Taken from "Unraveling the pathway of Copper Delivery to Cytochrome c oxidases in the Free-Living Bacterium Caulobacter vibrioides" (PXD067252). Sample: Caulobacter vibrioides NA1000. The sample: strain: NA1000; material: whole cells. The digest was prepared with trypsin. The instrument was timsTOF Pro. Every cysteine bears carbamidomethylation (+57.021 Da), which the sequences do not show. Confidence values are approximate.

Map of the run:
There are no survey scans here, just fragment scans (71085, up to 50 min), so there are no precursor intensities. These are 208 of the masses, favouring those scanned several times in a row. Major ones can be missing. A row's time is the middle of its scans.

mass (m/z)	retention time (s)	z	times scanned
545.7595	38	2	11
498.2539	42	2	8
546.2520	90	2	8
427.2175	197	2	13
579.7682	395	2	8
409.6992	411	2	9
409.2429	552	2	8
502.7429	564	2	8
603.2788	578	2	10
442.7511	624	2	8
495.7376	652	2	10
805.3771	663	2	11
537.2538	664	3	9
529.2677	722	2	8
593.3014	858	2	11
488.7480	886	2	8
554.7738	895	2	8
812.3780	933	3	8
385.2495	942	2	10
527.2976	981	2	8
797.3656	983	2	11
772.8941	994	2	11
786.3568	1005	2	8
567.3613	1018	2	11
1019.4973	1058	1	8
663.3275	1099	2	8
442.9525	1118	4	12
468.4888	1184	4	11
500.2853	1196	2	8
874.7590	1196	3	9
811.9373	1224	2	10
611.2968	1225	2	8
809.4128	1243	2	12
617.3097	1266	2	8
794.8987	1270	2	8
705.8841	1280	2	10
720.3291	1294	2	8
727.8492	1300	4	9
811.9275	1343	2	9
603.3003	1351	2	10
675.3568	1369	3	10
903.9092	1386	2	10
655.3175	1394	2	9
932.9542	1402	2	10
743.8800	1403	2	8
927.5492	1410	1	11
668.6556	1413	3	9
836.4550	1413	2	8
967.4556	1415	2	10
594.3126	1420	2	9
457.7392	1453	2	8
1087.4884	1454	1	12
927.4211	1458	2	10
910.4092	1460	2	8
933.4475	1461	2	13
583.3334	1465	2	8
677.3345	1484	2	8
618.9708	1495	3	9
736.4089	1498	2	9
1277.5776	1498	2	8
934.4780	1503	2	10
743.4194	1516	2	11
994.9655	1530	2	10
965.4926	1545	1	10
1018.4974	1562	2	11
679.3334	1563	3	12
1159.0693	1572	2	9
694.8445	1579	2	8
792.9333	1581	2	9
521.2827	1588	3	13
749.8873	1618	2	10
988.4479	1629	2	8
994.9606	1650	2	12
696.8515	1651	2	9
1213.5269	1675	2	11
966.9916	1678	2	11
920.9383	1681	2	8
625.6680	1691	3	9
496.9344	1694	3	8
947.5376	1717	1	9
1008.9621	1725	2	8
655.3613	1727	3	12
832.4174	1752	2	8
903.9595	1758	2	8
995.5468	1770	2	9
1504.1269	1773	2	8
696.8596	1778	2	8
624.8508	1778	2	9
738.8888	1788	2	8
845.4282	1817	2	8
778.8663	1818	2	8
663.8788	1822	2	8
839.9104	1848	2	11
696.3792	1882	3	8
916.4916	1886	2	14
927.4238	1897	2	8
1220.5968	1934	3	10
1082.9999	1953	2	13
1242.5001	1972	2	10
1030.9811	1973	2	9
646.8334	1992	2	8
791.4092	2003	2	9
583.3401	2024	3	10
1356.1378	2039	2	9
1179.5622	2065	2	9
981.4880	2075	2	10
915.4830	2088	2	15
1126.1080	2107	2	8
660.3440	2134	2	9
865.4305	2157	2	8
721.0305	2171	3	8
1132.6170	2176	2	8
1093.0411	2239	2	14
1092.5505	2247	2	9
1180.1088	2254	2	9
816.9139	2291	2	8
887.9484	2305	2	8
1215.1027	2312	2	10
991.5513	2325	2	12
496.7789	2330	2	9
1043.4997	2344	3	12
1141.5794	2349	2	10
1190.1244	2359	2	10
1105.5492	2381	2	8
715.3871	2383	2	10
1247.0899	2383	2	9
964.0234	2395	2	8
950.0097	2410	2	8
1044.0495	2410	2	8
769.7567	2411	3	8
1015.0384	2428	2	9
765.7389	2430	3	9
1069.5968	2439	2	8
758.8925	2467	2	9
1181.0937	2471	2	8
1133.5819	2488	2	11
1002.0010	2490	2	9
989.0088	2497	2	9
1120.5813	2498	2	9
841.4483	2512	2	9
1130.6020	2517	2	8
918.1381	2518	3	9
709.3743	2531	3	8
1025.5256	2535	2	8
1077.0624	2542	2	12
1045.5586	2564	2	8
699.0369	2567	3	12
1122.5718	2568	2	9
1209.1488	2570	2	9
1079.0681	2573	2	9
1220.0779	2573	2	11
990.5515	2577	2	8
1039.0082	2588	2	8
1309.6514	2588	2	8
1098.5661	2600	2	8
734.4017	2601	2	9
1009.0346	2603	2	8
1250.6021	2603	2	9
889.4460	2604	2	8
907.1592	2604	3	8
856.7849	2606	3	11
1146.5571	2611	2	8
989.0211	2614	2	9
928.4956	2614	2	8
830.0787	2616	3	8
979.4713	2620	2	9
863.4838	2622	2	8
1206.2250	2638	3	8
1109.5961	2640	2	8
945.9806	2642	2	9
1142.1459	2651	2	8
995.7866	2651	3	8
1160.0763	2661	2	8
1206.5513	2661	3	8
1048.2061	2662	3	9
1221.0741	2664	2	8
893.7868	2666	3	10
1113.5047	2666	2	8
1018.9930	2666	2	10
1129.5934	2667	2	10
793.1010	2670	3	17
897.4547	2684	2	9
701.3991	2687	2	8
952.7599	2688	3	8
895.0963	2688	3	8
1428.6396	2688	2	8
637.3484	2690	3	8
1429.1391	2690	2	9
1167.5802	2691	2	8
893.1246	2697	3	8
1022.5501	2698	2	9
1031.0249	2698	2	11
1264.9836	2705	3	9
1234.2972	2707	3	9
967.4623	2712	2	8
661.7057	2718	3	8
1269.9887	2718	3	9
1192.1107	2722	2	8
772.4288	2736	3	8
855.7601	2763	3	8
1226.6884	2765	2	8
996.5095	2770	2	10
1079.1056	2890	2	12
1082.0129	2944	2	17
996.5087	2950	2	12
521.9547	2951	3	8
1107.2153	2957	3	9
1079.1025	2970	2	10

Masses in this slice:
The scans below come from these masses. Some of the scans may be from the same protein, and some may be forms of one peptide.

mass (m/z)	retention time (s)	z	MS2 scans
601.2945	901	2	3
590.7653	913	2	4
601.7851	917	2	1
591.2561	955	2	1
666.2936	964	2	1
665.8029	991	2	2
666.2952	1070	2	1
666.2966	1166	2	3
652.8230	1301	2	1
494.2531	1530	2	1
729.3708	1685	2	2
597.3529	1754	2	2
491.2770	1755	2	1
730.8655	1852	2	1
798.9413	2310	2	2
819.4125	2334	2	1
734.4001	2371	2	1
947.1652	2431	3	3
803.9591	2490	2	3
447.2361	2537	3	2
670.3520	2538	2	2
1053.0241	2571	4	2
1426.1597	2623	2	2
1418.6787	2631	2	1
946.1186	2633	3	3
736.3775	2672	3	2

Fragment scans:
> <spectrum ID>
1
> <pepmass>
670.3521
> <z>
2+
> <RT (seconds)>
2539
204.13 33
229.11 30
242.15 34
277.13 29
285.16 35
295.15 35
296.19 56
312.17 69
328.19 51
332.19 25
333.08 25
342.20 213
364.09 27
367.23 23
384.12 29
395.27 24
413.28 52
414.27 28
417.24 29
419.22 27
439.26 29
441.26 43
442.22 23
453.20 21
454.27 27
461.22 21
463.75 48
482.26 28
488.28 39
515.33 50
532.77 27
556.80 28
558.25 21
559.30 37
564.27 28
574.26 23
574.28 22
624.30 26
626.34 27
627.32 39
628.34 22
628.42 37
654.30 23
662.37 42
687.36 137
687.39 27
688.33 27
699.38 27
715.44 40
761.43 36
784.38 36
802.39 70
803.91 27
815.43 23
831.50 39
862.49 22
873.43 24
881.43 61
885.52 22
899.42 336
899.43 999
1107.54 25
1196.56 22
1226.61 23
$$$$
Proposed peptide: LDLVPDLFDHR
Posterior probability: 0.99
Annotation: 229.11 b2 | 295.15 y2-17 | 312.17 y2 | 328.19 int(DLV) | 342.20 b3 | 441.26 b4 | 574.28 y4 | 687.36 y5 | 784.38 y6-18 | 802.39 y6 | 881.43 y7-18 | 899.43 y7 | 1226.61 y10

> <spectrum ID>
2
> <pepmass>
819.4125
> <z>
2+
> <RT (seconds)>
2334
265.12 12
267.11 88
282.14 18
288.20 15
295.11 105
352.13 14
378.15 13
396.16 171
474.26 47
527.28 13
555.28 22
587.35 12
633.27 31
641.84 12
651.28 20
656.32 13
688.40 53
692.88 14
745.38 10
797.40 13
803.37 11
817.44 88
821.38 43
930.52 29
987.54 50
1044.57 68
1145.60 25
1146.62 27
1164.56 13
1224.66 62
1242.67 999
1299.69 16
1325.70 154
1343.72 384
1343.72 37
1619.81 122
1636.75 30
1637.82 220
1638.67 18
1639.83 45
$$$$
Proposed peptide: MYTPTGGIETLGELR
Posterior probability: 0.99
Annotation: 265.12 int(YT) | 267.11 a2 | 288.20 y2 | 295.11 b2 | 378.15 b3-18 | 396.16 b3 | 474.26 y4 | 587.35 y5 | 633.27 b6-18 | 651.28 b6 | 688.40 y6 | 745.38 y14-17(2+) | 803.37 b8-18 | 817.44 y7 | 821.38 b8 | 930.52 y8 | 987.54 y9 | 1044.57 y10 | 1145.60 y11 | 1146.62 y11 isotope | 1164.56 b11 | 1224.66 y12-18 | 1242.67 y12 | 1325.70 y13-18 | 1343.72 y13 | 1637.82 precursor

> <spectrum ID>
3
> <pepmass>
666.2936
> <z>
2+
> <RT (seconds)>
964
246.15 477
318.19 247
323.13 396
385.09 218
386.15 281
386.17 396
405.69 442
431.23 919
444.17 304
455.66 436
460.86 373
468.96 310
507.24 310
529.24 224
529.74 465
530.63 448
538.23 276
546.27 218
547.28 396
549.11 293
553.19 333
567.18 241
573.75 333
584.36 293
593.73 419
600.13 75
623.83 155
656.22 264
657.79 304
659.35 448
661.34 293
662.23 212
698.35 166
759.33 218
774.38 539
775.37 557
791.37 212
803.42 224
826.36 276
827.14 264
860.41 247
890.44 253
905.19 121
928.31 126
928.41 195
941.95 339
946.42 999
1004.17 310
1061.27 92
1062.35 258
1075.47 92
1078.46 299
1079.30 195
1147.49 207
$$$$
Proposed peptide: NAAEGDDLN[Deamidated]NAAR
Posterior probability: 0.95
Annotation: 246.15 y2 | 386.17 b4 | 431.23 y4 | 529.24 y5-17 | 538.23 y10(2+) | 546.27 y5 | 573.75 y11(2+) | 656.22 b7-17 | 657.79 precursor-17(2+) | 659.35 y6 | 774.38 y7 | 928.41 y9-18 | 946.42 y9 | 1075.47 y10

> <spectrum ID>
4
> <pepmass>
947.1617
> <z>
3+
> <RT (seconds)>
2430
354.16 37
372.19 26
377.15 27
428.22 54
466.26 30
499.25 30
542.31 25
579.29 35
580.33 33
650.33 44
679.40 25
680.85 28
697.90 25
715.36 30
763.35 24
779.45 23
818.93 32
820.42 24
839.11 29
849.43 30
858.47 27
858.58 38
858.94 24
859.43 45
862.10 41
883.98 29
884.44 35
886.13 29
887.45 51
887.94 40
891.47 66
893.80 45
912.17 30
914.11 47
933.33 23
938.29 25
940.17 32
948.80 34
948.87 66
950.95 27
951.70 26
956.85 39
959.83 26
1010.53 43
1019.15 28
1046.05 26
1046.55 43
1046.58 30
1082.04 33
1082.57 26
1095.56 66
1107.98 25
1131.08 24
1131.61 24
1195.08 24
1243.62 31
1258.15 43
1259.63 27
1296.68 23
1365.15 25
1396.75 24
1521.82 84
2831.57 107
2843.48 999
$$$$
Proposed peptide: AIAAHDAVAAIAAGDKPGDTIMTGLAYVR
Posterior probability: 0.90
Annotation: 579.29 b6 | 650.33 b7 | 779.45 y7 | 818.93 y15(2+) | 820.42 b9 | 849.43 b19-18(2+) | 891.47 b10 | 1010.53 y20(2+) | 1046.05 y21(2+) | 1046.55 y21(2+) isotope | 1131.08 y23(2+) | 1296.68 y12 | 1521.82 y14

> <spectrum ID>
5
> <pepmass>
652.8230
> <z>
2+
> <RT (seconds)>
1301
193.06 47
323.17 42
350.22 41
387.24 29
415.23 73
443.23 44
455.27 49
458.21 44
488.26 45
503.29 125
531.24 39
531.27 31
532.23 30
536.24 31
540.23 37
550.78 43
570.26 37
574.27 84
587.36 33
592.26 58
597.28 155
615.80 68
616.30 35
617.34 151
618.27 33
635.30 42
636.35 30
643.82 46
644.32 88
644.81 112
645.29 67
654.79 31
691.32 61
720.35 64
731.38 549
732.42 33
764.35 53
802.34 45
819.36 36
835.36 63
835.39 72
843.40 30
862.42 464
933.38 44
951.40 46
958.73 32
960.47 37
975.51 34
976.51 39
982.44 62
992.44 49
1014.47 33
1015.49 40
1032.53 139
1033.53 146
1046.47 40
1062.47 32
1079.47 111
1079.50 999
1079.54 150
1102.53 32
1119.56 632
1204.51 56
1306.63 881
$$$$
Proposed peptide: GQSGLMNNTQVR
Posterior probability: 0.99
Annotation: 415.23 a5 | 443.23 b5 | 488.26 y8(2+) | 503.29 y4 | 574.27 b6 | 615.80 y11-17(2+) | 617.34 y5 | 643.82 precursor-18(2+) | 644.32 precursor-17(2+) | 731.38 y6 | 802.34 b8 | 862.42 y7 | 975.51 y8 | 976.51 y8 isotope | 1015.49 y9-17 | 1032.53 y9 | 1033.53 y9 isotope | 1102.53 y10-17 | 1119.56 y10

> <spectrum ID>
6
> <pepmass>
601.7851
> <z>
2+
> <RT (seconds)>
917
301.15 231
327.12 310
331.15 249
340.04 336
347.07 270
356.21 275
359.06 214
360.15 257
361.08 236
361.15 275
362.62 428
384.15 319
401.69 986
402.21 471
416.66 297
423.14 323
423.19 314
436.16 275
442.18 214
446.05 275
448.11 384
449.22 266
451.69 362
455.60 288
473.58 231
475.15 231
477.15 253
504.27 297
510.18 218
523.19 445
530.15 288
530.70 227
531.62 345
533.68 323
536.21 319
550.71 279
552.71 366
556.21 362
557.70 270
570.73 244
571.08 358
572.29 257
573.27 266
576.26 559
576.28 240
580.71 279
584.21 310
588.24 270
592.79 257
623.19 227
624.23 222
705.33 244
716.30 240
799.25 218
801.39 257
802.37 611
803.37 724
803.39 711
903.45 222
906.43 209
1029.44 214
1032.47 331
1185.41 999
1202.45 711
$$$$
Proposed peptide: AVETPEQAN[Deamidated]SR
Posterior probability: 0.30
Not ruled out: AVETPEQ[Deamidated]ANSR (0.25)
The fragments leave the site open.
Annotation under the best match: 360.15 y3-17 | 401.69 y7(2+) | 576.26 y5 | 705.33 y6 | 802.37 y7 | 1032.47 y9

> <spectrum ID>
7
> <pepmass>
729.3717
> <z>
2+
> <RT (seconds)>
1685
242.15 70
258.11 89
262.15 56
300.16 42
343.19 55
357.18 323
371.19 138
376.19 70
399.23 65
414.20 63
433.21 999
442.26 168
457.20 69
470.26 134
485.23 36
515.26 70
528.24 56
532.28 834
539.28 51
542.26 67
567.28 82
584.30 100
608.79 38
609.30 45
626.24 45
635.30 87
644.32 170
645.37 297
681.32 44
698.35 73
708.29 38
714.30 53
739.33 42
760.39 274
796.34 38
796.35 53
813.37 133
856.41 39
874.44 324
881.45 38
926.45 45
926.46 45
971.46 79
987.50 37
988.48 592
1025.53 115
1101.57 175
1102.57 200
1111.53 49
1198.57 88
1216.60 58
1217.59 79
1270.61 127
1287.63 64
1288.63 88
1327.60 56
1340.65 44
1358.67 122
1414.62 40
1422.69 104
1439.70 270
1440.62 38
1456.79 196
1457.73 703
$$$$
Proposed peptide: VAADLNNDIVGNSR
Posterior probability: 0.99
Annotation: 242.15 b3 | 258.11 int(AAD) | 262.15 y2 | 300.16 int(ADL) | 357.18 b4 | 371.19 int(AADL) | 376.19 y3 | 414.20 int(ADLN) | 433.21 y4 | 442.26 a5 | 457.20 int(DLNN) | 470.26 b5 | 532.28 y5 | 567.28 b6-17 | 584.30 b6 | 608.79 y11(2+) | 609.30 y11(2+) isotope | 635.30 y12-18(2+) | 644.32 y12(2+) | 645.37 y6 | 681.32 b7-17 | 698.35 b7 | 760.39 y7 | 796.35 b8-17 | 813.37 b8 | 874.44 y8 | 926.45 b9 | 971.46 y9-17 | 988.48 y9 | 1025.53 b10 | 1101.57 y10 | 1102.57 y10 isotope | 1198.57 y11-18 | 1216.60 y11 | 1217.59 y11 isotope | 1270.61 y12-17 | 1287.63 y12 | 1288.63 y12 isotope | 1340.65 y13-18 | 1358.67 y13 | 1457.73 precursor

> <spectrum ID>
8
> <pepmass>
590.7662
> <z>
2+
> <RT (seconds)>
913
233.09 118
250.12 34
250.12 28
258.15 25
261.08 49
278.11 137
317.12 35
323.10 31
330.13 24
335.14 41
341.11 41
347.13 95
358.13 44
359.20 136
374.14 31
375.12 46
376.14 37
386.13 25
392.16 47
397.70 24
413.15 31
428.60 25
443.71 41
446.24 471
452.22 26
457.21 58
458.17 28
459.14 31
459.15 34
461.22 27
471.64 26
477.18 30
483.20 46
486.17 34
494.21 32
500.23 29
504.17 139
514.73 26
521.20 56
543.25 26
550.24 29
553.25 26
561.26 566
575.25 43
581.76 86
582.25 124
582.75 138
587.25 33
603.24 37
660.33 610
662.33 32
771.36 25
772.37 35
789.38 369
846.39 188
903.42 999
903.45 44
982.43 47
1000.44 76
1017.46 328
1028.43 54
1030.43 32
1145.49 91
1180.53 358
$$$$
Proposed peptide: YNGGEVDSPSR
Posterior probability: 0.99
Annotation: 250.12 a2 | 261.08 b2-17 | 278.11 b2 | 317.12 b3-18 | 335.14 b3 | 358.13 int(NGGE) | 359.20 y3 | 392.16 b4 | 446.24 y4 | 452.22 y9(2+) | 500.23 y10-18(2+) | 504.17 b5-17 | 521.20 b5 | 543.25 y5-18 | 561.26 y5 | 581.76 precursor-18(2+) | 582.25 precursor-17(2+) | 582.75 precursor-17(2+) isotope | 603.24 b6-17 | 660.33 y6 | 771.36 y7-18 | 789.38 y7 | 846.39 y8 | 903.42 y9 | 1000.44 y10-17 | 1017.46 y10 | 1180.53 precursor

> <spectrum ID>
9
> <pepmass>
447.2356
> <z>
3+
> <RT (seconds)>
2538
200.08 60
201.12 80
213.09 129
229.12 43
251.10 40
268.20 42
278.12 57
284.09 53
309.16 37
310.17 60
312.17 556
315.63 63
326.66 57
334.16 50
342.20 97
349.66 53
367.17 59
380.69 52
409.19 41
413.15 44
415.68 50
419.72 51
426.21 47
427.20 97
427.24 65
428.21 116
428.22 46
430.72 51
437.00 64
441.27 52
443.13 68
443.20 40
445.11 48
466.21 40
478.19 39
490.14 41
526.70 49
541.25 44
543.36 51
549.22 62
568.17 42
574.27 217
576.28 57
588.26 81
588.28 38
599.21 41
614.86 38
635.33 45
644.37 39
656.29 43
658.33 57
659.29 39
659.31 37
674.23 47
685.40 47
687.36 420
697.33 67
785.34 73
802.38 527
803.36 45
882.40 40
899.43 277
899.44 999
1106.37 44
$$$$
The same neutral mass as scan 1, in a different charge state and at about the same time. Recurring here: that scan's b2, b3, b4, y2, y4, y5, y6 and y7.
Proposed peptide: LDLVPDLFDHR
Posterior probability: 0.99
Annotation: 201.12 a2 | 213.09 int(PD) | 229.12 b2 | 312.17 y2 | 342.20 b3 | 409.19 y3-18 | 427.20 y3 | 441.27 b4 | 574.27 y4 | 687.36 y5 | 785.34 y6-17 | 802.38 y6 | 882.40 y7-17 | 899.44 y7

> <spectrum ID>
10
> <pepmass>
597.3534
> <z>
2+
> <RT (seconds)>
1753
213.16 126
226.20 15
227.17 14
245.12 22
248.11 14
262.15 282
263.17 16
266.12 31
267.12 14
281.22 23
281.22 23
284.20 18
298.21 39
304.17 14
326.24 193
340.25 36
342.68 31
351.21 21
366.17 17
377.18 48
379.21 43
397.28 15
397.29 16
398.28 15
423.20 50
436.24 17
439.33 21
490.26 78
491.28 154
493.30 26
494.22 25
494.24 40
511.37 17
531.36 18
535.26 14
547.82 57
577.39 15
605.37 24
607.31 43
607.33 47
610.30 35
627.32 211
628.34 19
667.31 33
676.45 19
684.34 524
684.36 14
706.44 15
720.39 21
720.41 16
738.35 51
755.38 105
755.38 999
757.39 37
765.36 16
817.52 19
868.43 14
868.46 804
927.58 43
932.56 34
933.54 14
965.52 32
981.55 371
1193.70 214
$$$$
Proposed peptide: VIIIAGHIDSR
Posterior probability: 0.50
Not ruled out: VILIAGHIDSR (0.50)
These differ only by I and L, which have the same mass.
Annotation under the best match: 213.16 b2 | 245.12 y2-17 | 262.15 y2 | 266.12 int(AGH) | 298.21 int(IIA) | 326.24 b3 | 342.68 y6(2+) | 377.18 y3 | 379.21 int(IAGH) | 423.20 int(GHID) | 439.33 b4 | 490.26 y4 | 491.28 y9(2+) | 547.82 y10(2+) | 610.30 y5-17 | 627.32 y5 | 667.31 y6-17 | 684.34 y6 | 738.35 y7-17 | 755.38 y7 | 817.52 b8 | 868.46 y8 | 932.56 b9 | 981.55 y9 | 1193.70 precursor

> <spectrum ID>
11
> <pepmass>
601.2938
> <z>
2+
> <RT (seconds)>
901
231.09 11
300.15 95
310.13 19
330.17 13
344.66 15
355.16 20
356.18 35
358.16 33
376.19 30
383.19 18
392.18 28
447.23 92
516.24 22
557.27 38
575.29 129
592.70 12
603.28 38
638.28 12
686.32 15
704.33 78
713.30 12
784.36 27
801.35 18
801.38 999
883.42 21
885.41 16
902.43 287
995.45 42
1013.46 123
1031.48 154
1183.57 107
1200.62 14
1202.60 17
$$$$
Proposed peptide: AVETPEQANSR
Posterior probability: 0.99
Annotation: 300.15 b3 | 330.17 int(VET) | 355.16 int(PEQ) | 376.19 y3 | 383.19 b4-18 | 447.23 y4 | 516.24 y9(2+) | 557.27 y10-17(2+) | 575.29 y5 | 686.32 y6-18 | 704.33 y6 | 784.36 y7-17 | 801.38 y7 | 885.41 y8-17 | 902.43 y8 | 1013.46 y9-18 | 1031.48 y9

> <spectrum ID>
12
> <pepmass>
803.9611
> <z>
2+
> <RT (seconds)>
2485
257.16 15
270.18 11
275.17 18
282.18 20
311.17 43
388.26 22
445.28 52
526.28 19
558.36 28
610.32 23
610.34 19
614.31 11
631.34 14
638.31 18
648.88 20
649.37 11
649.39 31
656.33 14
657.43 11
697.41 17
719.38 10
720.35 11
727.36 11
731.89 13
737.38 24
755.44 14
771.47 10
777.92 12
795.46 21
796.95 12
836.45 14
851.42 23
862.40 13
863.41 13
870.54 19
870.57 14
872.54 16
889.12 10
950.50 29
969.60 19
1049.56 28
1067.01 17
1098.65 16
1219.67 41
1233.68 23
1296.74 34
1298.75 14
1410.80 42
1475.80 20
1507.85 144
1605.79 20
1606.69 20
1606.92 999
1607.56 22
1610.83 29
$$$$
Proposed peptide: VPNPTEVVNVLGIQK
Posterior probability: 0.99
Annotation: 275.17 y2 | 311.17 b3 | 388.26 y3 | 445.28 y4 | 526.28 int(PTEVV) | 558.36 y5 | 610.32 a6 | 638.31 b6 | 648.88 y12(2+) | 649.39 y12(2+) isotope | 657.43 y6 | 719.38 b7-18 | 720.35 b7-17 | 737.38 b7 | 771.47 y7 | 795.46 precursor-17(2+) | 836.45 b8 | 870.54 y8 | 950.50 b9 | 969.60 y9 | 1049.56 b10 | 1098.65 y10 | 1219.67 b12 | 1296.74 y12 | 1410.80 y13 | 1507.85 y14 | 1606.92 precursor

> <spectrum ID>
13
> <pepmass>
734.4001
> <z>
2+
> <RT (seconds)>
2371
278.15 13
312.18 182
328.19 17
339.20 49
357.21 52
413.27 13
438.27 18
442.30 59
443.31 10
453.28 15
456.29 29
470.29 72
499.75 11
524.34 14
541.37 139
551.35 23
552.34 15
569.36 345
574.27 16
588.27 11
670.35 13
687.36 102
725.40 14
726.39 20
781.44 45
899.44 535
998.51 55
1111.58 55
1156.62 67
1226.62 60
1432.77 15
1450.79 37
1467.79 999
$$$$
Against scan 1, the neutral mass is about 128.10 Da heavier. Shared peaks include scan 1's y2, y4, y5, y7 and y10. Moved by the same mass: scan 1's b2 to 357.21 (b3 here), b3 to 470.29 (b4 here), b4 to 569.36 (b5 here).
Proposed peptide: KLDLVPDLFDHR
Posterior probability: 0.99
Annotation: 312.18 y2 | 328.19 int(DLV) | 339.20 b3-18 | 357.21 b3 | 442.30 a4 | 453.28 b4-17 | 470.29 b4 | 499.75 y8(2+) | 541.37 a5 | 551.35 b5-18 | 552.34 b5-17 | 569.36 b5 | 574.27 y4 | 670.35 y11(2+) | 687.36 y5 | 725.40 precursor-18(2+) | 781.44 b7 | 899.44 y7 | 998.51 y8 | 1111.58 y9 | 1156.62 b10 | 1226.62 y10 | 1467.79 precursor

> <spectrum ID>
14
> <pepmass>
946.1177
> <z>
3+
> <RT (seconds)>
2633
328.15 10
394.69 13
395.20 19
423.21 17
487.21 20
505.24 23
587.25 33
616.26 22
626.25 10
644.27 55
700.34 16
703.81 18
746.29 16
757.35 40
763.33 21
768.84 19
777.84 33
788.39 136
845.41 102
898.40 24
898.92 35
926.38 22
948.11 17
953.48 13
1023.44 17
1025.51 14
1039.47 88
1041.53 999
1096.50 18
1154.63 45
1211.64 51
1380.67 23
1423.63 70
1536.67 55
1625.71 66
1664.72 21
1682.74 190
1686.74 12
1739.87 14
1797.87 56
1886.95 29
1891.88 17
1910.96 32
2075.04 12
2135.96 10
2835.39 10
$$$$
Proposed peptide: VGNSEEFYLGPETMAGLPVGPSVDTGGR
Posterior probability: 0.90
Annotation: 328.15 int(PET) | 394.69 y8(2+) | 423.21 y9(2+) | 487.21 b5 | 505.24 y5 | 587.25 int(PETMAG) | 616.26 b6 | 746.29 b7-17 | 763.33 b7 | 788.39 y8 | 845.41 y9 | 926.38 b8 | 1039.47 b9 | 1041.53 y11 | 1096.50 b10 | 1154.63 y12 | 1211.64 y13 | 1423.63 b13 | 1536.67 b14-18 | 1625.71 b15 | 1664.72 b16-18 | 1682.74 b16 | 1797.87 y19 | 1910.96 y20

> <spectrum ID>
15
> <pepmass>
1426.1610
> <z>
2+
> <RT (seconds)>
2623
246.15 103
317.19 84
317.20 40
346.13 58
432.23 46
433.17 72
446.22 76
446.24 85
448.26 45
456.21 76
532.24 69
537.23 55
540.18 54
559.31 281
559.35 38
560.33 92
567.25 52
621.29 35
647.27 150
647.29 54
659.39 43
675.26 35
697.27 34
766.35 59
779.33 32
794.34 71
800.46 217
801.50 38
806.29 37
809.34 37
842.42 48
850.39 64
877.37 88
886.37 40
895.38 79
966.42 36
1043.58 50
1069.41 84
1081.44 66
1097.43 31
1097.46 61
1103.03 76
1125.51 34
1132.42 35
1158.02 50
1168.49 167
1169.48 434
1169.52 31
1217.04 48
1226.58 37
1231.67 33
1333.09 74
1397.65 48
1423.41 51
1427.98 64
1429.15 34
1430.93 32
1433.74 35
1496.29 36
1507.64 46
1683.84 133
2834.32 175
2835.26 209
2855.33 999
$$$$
Proposed peptide: VSDVMDFTSDAPGANDDASGVAAVIEAAR
Posterior probability: 0.98
Annotation: 246.15 y2 | 317.19 y3 | 433.17 int(SDVM) | 446.24 y4 | 532.24 b5 | 559.31 y5 | 647.27 b6 | 766.35 a7 | 794.34 b7 | 800.46 y8 | 842.42 y18(2+) | 877.37 b8-18 | 895.38 b8 | 1043.58 y11 | 1097.46 b10 | 1103.03 y23(2+) | 1168.49 b11 | 1217.04 y25-18(2+) | 1333.09 y27(2+) | 1507.64 b15 | 1683.84 y18

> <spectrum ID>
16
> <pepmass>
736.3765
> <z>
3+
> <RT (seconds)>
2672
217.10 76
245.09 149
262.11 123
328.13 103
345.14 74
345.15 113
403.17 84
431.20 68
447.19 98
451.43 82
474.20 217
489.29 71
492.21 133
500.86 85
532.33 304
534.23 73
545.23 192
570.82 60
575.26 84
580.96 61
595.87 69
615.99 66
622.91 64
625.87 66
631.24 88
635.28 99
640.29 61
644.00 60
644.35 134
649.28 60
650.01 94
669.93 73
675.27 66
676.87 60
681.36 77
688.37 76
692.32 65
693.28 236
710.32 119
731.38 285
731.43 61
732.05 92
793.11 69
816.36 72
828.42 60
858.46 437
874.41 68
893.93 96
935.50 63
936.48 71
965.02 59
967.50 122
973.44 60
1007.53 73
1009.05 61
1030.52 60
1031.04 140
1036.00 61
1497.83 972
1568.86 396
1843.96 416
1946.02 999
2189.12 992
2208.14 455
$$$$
Proposed peptide: FNTEFAPLFDDHLKPIFR
Posterior probability: 0.90
Annotation: 245.09 b2-17 | 262.11 b2 | 345.14 int(NTE) | 345.15 b3-18 | 474.20 b4-18 | 492.21 b4 | 532.33 y4 | 570.82 y9(2+) | 644.35 y10(2+) | 693.28 b6-17 | 710.32 b6 | 858.46 y14(2+) | 965.02 y16-17(2+) | 1030.52 y17(2+) | 1497.83 y12 | 1568.86 y13 | 1946.02 y16

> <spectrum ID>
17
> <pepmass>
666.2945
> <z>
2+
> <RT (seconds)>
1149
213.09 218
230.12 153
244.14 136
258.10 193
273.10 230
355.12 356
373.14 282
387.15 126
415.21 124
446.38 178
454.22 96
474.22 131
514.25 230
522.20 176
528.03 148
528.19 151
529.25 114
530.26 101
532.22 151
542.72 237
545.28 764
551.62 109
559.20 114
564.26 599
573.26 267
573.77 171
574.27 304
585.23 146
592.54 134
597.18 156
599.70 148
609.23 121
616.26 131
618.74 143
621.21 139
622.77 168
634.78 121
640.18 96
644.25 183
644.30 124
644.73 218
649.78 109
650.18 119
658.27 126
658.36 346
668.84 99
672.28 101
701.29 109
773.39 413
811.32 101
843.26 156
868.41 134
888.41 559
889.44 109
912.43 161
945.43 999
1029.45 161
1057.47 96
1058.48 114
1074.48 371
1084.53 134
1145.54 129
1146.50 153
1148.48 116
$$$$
Proposed peptide: N[Deamidated]AAEGDDLNNAAR
Posterior probability: 0.85
Annotation: 230.12 a3 | 258.10 b3 | 373.14 int(AEGD) | 387.15 b4 | 545.28 y5 | 559.20 b6 | 564.26 y11-18(2+) | 573.26 y11(2+) | 658.36 y6 | 773.39 y7 | 888.41 y8 | 945.43 y9 | 1057.47 y10-17 | 1074.48 y10 | 1145.54 y11

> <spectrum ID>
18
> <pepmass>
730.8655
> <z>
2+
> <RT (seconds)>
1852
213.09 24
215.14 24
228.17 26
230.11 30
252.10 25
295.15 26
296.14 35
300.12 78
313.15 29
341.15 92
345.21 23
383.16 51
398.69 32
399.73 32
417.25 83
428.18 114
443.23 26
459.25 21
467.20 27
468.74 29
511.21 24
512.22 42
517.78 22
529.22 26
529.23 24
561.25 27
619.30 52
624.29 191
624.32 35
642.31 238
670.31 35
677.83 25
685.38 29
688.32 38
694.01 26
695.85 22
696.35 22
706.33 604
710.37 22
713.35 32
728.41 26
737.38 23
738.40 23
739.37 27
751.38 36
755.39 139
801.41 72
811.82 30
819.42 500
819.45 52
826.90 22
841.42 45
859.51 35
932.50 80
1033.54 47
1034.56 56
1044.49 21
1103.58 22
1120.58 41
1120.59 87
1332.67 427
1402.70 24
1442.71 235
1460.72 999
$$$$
Proposed peptide: AGTE[Dehydrated]STIISSDELR
Posterior probability: 0.75
Not ruled out: AGT[Dehydrated]ESTIISSDELR (0.10)
The fragments leave the site open.
Annotation under the best match: 213.09 int(TE[Dehydrated]) | 215.14 int(TI) | 230.11 b3 | 313.15 a4 | 341.15 b4 | 417.25 y3 | 428.18 b5 | 511.21 b6-18 | 529.23 b6 | 619.30 y5 | 624.29 b7-18 | 642.31 b7 | 688.32 y6-18 | 706.33 y6 | 737.38 b8-18 | 755.39 b8 | 801.41 y7-18 | 819.42 y7 | 932.50 y8 | 1033.54 y9 | 1044.49 b11 | 1120.58 y10 | 1332.67 y12 | 1460.72 precursor

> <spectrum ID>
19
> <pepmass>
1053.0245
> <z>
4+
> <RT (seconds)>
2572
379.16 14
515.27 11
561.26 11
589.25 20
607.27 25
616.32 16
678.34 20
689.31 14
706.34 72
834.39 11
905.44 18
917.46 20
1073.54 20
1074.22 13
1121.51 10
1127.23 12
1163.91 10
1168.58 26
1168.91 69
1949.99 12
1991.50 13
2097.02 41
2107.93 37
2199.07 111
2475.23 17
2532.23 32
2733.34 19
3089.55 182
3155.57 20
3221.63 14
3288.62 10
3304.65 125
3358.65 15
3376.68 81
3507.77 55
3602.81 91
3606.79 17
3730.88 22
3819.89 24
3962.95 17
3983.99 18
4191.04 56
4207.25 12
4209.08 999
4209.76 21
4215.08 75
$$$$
Proposed peptide: LDYSQVQASQPFLTVGYIPMHPGPDGIRPAPMEPGDVTK
Posterior probability: 0.90
Annotation: 379.16 int(YSQ) | 589.25 b5-18 | 607.27 b5 | 616.32 y6 | 689.31 b6-17 | 706.34 b6 | 834.39 b7 | 905.44 b8 | 917.46 y18(2+) | 1168.58 y33(3+) | 1168.91 y33(3+) isotope | 2199.07 y21 | 2475.23 y23 | 2532.23 y24 | 3089.55 y29 | 3304.65 y31 | 3358.65 y32-17 | 3602.81 y34 | 3730.88 y35 | 3962.95 y37-18 | 4209.08 precursor

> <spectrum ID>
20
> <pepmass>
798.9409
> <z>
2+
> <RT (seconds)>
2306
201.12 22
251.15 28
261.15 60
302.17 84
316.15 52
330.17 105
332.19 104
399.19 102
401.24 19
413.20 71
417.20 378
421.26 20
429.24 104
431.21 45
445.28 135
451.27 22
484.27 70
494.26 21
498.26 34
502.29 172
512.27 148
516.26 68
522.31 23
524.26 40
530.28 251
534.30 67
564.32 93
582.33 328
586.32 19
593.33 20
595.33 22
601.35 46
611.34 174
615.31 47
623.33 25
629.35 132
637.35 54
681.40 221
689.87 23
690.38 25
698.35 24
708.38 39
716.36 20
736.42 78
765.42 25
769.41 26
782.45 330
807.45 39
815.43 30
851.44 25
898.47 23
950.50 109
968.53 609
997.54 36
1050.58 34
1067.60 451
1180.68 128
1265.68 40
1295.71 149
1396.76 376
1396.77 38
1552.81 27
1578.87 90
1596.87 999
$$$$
Proposed peptide: TVTDIVWTVHLANK
Posterior probability: 0.99
Annotation: 201.12 b2 | 261.15 y2 | 302.17 b3 | 316.15 int(VTD) | 330.17 int(TDI) | 332.19 y3 | 399.19 b4-18 | 417.20 b4 | 421.26 int(VHLA) | 429.24 int(VTDI) | 445.28 y4 | 502.29 a5 | 512.27 b5-18 | 524.26 int(WTVH) | 530.28 b5 | 534.30 y9(2+) | 582.33 y5 | 601.35 a6 | 611.34 b6-18 | 629.35 b6 | 681.40 y6 | 689.87 y12-18(2+) | 690.38 y12-18(2+) isotope | 765.42 y7-17 | 782.45 y7 | 815.43 b7 | 898.47 b8-18 | 968.53 y8 | 997.54 b9-18 | 1067.60 y9 | 1180.68 y10 | 1265.68 b11 | 1295.71 y11 | 1396.76 y12 | 1596.87 precursor

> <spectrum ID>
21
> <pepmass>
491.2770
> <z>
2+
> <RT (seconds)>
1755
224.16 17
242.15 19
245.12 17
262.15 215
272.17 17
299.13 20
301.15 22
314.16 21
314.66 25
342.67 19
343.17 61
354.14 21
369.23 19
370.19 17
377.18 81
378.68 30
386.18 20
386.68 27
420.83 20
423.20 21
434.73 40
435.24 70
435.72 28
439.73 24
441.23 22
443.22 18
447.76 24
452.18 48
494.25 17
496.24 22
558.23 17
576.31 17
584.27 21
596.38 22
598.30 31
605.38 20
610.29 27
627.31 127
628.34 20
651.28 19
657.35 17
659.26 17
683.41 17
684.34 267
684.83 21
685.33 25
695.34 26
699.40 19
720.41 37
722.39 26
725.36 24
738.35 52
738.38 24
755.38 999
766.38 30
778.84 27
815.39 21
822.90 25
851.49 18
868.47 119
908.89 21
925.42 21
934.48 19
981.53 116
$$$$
Proposed peptide: IIAGHIDSR
Posterior probability: 0.50
Not ruled out: LIAGHIDSR (0.50)
These differ only by I and L, which have the same mass.
Annotation under the best match: 242.15 int(IAG) | 245.12 y2-17 | 262.15 y2 | 314.16 y5(2+) | 342.67 y6(2+) | 377.18 y3 | 423.20 int(GHID) | 434.73 y8(2+) | 605.38 b6 | 610.29 y5-17 | 627.31 y5 | 684.34 y6 | 720.41 b7 | 738.35 y7-17 | 755.38 y7 | 868.47 y8

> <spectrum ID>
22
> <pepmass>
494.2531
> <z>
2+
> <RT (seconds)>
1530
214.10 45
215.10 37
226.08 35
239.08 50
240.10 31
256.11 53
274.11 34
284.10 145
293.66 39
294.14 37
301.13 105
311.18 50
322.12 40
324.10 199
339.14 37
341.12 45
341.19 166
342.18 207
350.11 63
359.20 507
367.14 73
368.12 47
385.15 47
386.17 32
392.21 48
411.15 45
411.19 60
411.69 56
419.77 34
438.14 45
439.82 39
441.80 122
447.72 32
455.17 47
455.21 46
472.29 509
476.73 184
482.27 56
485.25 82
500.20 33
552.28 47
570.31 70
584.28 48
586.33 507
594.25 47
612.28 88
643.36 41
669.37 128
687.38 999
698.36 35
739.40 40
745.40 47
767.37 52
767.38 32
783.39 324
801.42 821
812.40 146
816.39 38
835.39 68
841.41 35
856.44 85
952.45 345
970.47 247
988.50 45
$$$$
Proposed peptide: WNTNLPSR
Posterior probability: 0.99
Annotation: 284.10 b2-17 | 301.13 b2 | 341.19 y3-18 | 342.18 y3-17 | 359.20 y3 | 385.15 b3-17 | 392.21 y7-18(2+) | 472.29 y4 | 586.33 y5 | 612.28 b5-17 | 669.37 y6-18 | 687.38 y6 | 801.42 y7

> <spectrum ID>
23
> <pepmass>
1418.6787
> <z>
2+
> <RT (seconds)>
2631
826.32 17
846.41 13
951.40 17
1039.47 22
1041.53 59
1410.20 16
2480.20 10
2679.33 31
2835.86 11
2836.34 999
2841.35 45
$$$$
Proposed peptide: VGNSEEFYLGPETMAGLPVGPSVDTGGR
Posterior probability: 0.60
Annotation: 1039.47 b9 | 1041.53 y11 | 2836.34 precursor

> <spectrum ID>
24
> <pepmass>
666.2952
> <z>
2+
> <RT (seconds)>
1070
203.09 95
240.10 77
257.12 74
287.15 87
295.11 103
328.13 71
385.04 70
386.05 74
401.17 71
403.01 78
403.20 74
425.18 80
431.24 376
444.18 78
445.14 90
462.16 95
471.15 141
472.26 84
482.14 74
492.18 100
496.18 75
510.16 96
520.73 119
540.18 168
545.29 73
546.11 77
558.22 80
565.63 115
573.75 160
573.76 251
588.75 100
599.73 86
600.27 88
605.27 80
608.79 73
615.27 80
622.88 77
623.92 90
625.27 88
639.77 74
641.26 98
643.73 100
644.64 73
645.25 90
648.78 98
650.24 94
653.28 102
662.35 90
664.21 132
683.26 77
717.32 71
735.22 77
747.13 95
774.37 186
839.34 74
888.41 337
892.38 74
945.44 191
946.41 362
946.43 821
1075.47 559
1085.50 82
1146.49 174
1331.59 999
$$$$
Same precursor as scan 3, but 2 min later. The peaks in common include scan 3's y4, y7, y9, y10 and y11(2+).
Proposed peptide: NAAEGDDLN[Deamidated]NAAR
Posterior probability: 0.60
Annotation: 240.10 b3-17 | 257.12 b3 | 401.17 int(GDDL) | 425.18 b5-18 | 431.24 y4 | 558.22 b6 | 573.75 y11(2+) | 600.27 y12-18(2+) | 774.37 y7 | 946.43 y9 | 1075.47 y10 | 1146.49 y11 | 1331.59 precursor

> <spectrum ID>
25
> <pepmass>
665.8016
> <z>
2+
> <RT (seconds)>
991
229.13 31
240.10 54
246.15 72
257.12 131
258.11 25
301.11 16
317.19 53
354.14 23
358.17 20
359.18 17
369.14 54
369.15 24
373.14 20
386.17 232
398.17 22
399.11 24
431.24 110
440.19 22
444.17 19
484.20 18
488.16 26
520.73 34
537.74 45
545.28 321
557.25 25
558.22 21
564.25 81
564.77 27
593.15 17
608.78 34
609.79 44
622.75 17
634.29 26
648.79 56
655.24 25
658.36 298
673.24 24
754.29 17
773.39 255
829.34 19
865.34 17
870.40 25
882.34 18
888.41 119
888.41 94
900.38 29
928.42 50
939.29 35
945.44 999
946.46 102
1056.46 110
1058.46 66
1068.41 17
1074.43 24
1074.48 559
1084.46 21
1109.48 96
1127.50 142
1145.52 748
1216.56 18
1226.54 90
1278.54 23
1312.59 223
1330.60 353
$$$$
Relative to scan 3, the neutral mass is about 0.98 Da lighter. Recurring here: that scan's b4, y2 and y4. Moved by the same mass: that scan's y5 to 545.28, y6 to 658.36, y7 to 773.39, y9 to 945.44, y10 to 1074.48.
Proposed peptide: NAAEGDDLNNAAR
Posterior probability: 0.99
Annotation: 229.13 a3 | 240.10 b3-17 | 246.15 y2 | 257.12 b3 | 258.11 int(AEG) | 317.19 y3 | 358.17 a4 | 369.14 b4-17 | 373.14 int(AEGD) | 386.17 b4 | 431.24 y4 | 537.74 y10(2+) | 545.28 y5 | 558.22 b6 | 564.25 y11-18(2+) | 608.78 y12(2+) | 655.24 b7-18 | 658.36 y6 | 673.24 b7 | 773.39 y7 | 870.40 y8-18 | 888.41 y8 | 900.38 b9 | 928.42 y9-17 | 945.44 y9 | 1056.46 y10-18 | 1068.41 b11-17 | 1074.48 y10 | 1127.50 y11-18 | 1145.52 y11 | 1216.56 y12 | 1330.60 precursor

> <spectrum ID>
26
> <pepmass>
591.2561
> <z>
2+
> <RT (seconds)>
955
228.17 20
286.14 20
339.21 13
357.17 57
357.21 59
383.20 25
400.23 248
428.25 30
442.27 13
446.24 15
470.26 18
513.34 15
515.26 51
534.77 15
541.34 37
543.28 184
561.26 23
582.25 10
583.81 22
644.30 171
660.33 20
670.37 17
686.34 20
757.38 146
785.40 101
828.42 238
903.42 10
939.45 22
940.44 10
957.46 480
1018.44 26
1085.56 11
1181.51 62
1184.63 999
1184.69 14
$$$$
Against scan 8, the neutral mass is about 0.98 Da heavier. Recurring here: scan 8's y4, y5, y6 and y9. Shifted by that mass: scan 8's y10 to 1018.44.
Proposed peptide: YN[Deamidated]GGEVDSPSR
Posterior probability: 0.90
Annotation: 446.24 y4 | 561.26 y5 | 582.25 precursor-18(2+) | 660.33 y6 | 903.42 y9 | 1018.44 y10 | 1181.51 precursor

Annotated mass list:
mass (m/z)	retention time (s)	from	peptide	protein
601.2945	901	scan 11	AVETPEQANSR	M28 Zn-Peptidase (A0A0H3C4Z2)
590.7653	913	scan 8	YNGGEVDSPSR	M28 Zn-Peptidase (A0A0H3C4Z2)
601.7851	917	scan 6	AVETPEQAN[Deamidated]SR (only a guess)	M28 Zn-Peptidase (A0A0H3C4Z2), if the peptide is right
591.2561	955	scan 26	YN[Deamidated]GGEVDSPSR	M28 Zn-Peptidase (A0A0H3C4Z2)
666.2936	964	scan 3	NAAEGDDLN[Deamidated]NAAR	L-lysine 6-oxidase (A0A0H3C436)
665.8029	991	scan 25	NAAEGDDLNNAAR	L-lysine 6-oxidase (A0A0H3C436)
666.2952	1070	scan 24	NAAEGDDLN[Deamidated]NAAR (uncertain)	L-lysine 6-oxidase (A0A0H3C436), if the peptide is right
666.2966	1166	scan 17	N[Deamidated]AAEGDDLNNAAR	L-lysine 6-oxidase (A0A0H3C436)
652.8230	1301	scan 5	GQSGLMNNTQVR	M28 Zn-Peptidase (A0A0H3C4Z2)
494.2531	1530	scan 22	WNTNLPSR	L-lysine 6-oxidase (A0A0H3C436)
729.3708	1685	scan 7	VAADLNNDIVGNSR	M28 Zn-Peptidase (A0A0H3C4Z2)
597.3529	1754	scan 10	VIIIAGHIDSR (I or L uncertain)	M28 Zn-Peptidase (A0A0H3C4Z2)
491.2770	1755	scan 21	IIAGHIDSR (I or L uncertain)	M28 Zn-Peptidase (A0A0H3C4Z2)
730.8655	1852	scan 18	AGTE[Dehydrated]STIISSDELR (site uncertain)	L-lysine 6-oxidase (A0A0H3C436)
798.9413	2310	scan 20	TVTDIVWTVHLANK	L-lysine 6-oxidase (A0A0H3C436)
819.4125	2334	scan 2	MYTPTGGIETLGELR	L-lysine 6-oxidase (A0A0H3C436)
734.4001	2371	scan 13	KLDLVPDLFDHR	L-lysine 6-oxidase (A0A0H3C436)
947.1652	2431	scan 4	AIAAHDAVAAIAAGDKPGDTIMTGLAYVR	L-lysine 6-oxidase (A0A0H3C436)
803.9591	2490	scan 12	VPNPTEVVNVLGIQK	M28 Zn-Peptidase (A0A0H3C4Z2)
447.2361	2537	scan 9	LDLVPDLFDHR	L-lysine 6-oxidase (A0A0H3C436)
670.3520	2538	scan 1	LDLVPDLFDHR	L-lysine 6-oxidase (A0A0H3C436)
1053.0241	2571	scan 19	LDYSQVQASQPFLTVGYIPMHPGPDGIRPAPMEPGDVTK	L-lysine 6-oxidase (A0A0H3C436)
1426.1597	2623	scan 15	VSDVMDFTSDAPGANDDASGVAAVIEAAR	M28 Zn-Peptidase (A0A0H3C4Z2)
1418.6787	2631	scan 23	VGNSEEFYLGPETMAGLPVGPSVDTGGR (uncertain)	L-lysine 6-oxidase (A0A0H3C436), if the peptide is right
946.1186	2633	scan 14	VGNSEEFYLGPETMAGLPVGPSVDTGGR	L-lysine 6-oxidase (A0A0H3C436)
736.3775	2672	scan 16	FNTEFAPLFDDHLKPIFR	L-lysine 6-oxidase (A0A0H3C436)

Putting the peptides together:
- Scans 1, 2, 3, 4, 9, 13, 14, 16, 17, 18, 19, 20, 22 and 25: 11 peptides of L-lysine 6-oxidase (CCNA_00591, A0A0H3C436). These scans cover residues 17-44, 54-67, 113-126, 154-166, 222-236, 339-368, 375-411 and 518-556 of its 687 residues. Scans 23 and 24 may belong here too.
- Scans 5, 7, 8, 10, 11, 12, 15, 21 and 26: 8 peptides of M28 Zn-Peptidase (CCNA_00933, A0A0H3C4Z2). These scans cover residues 112-126, 134-173, 213-238, 246-256 and 258-268 of its 468 residues. Scan 6 may belong here too.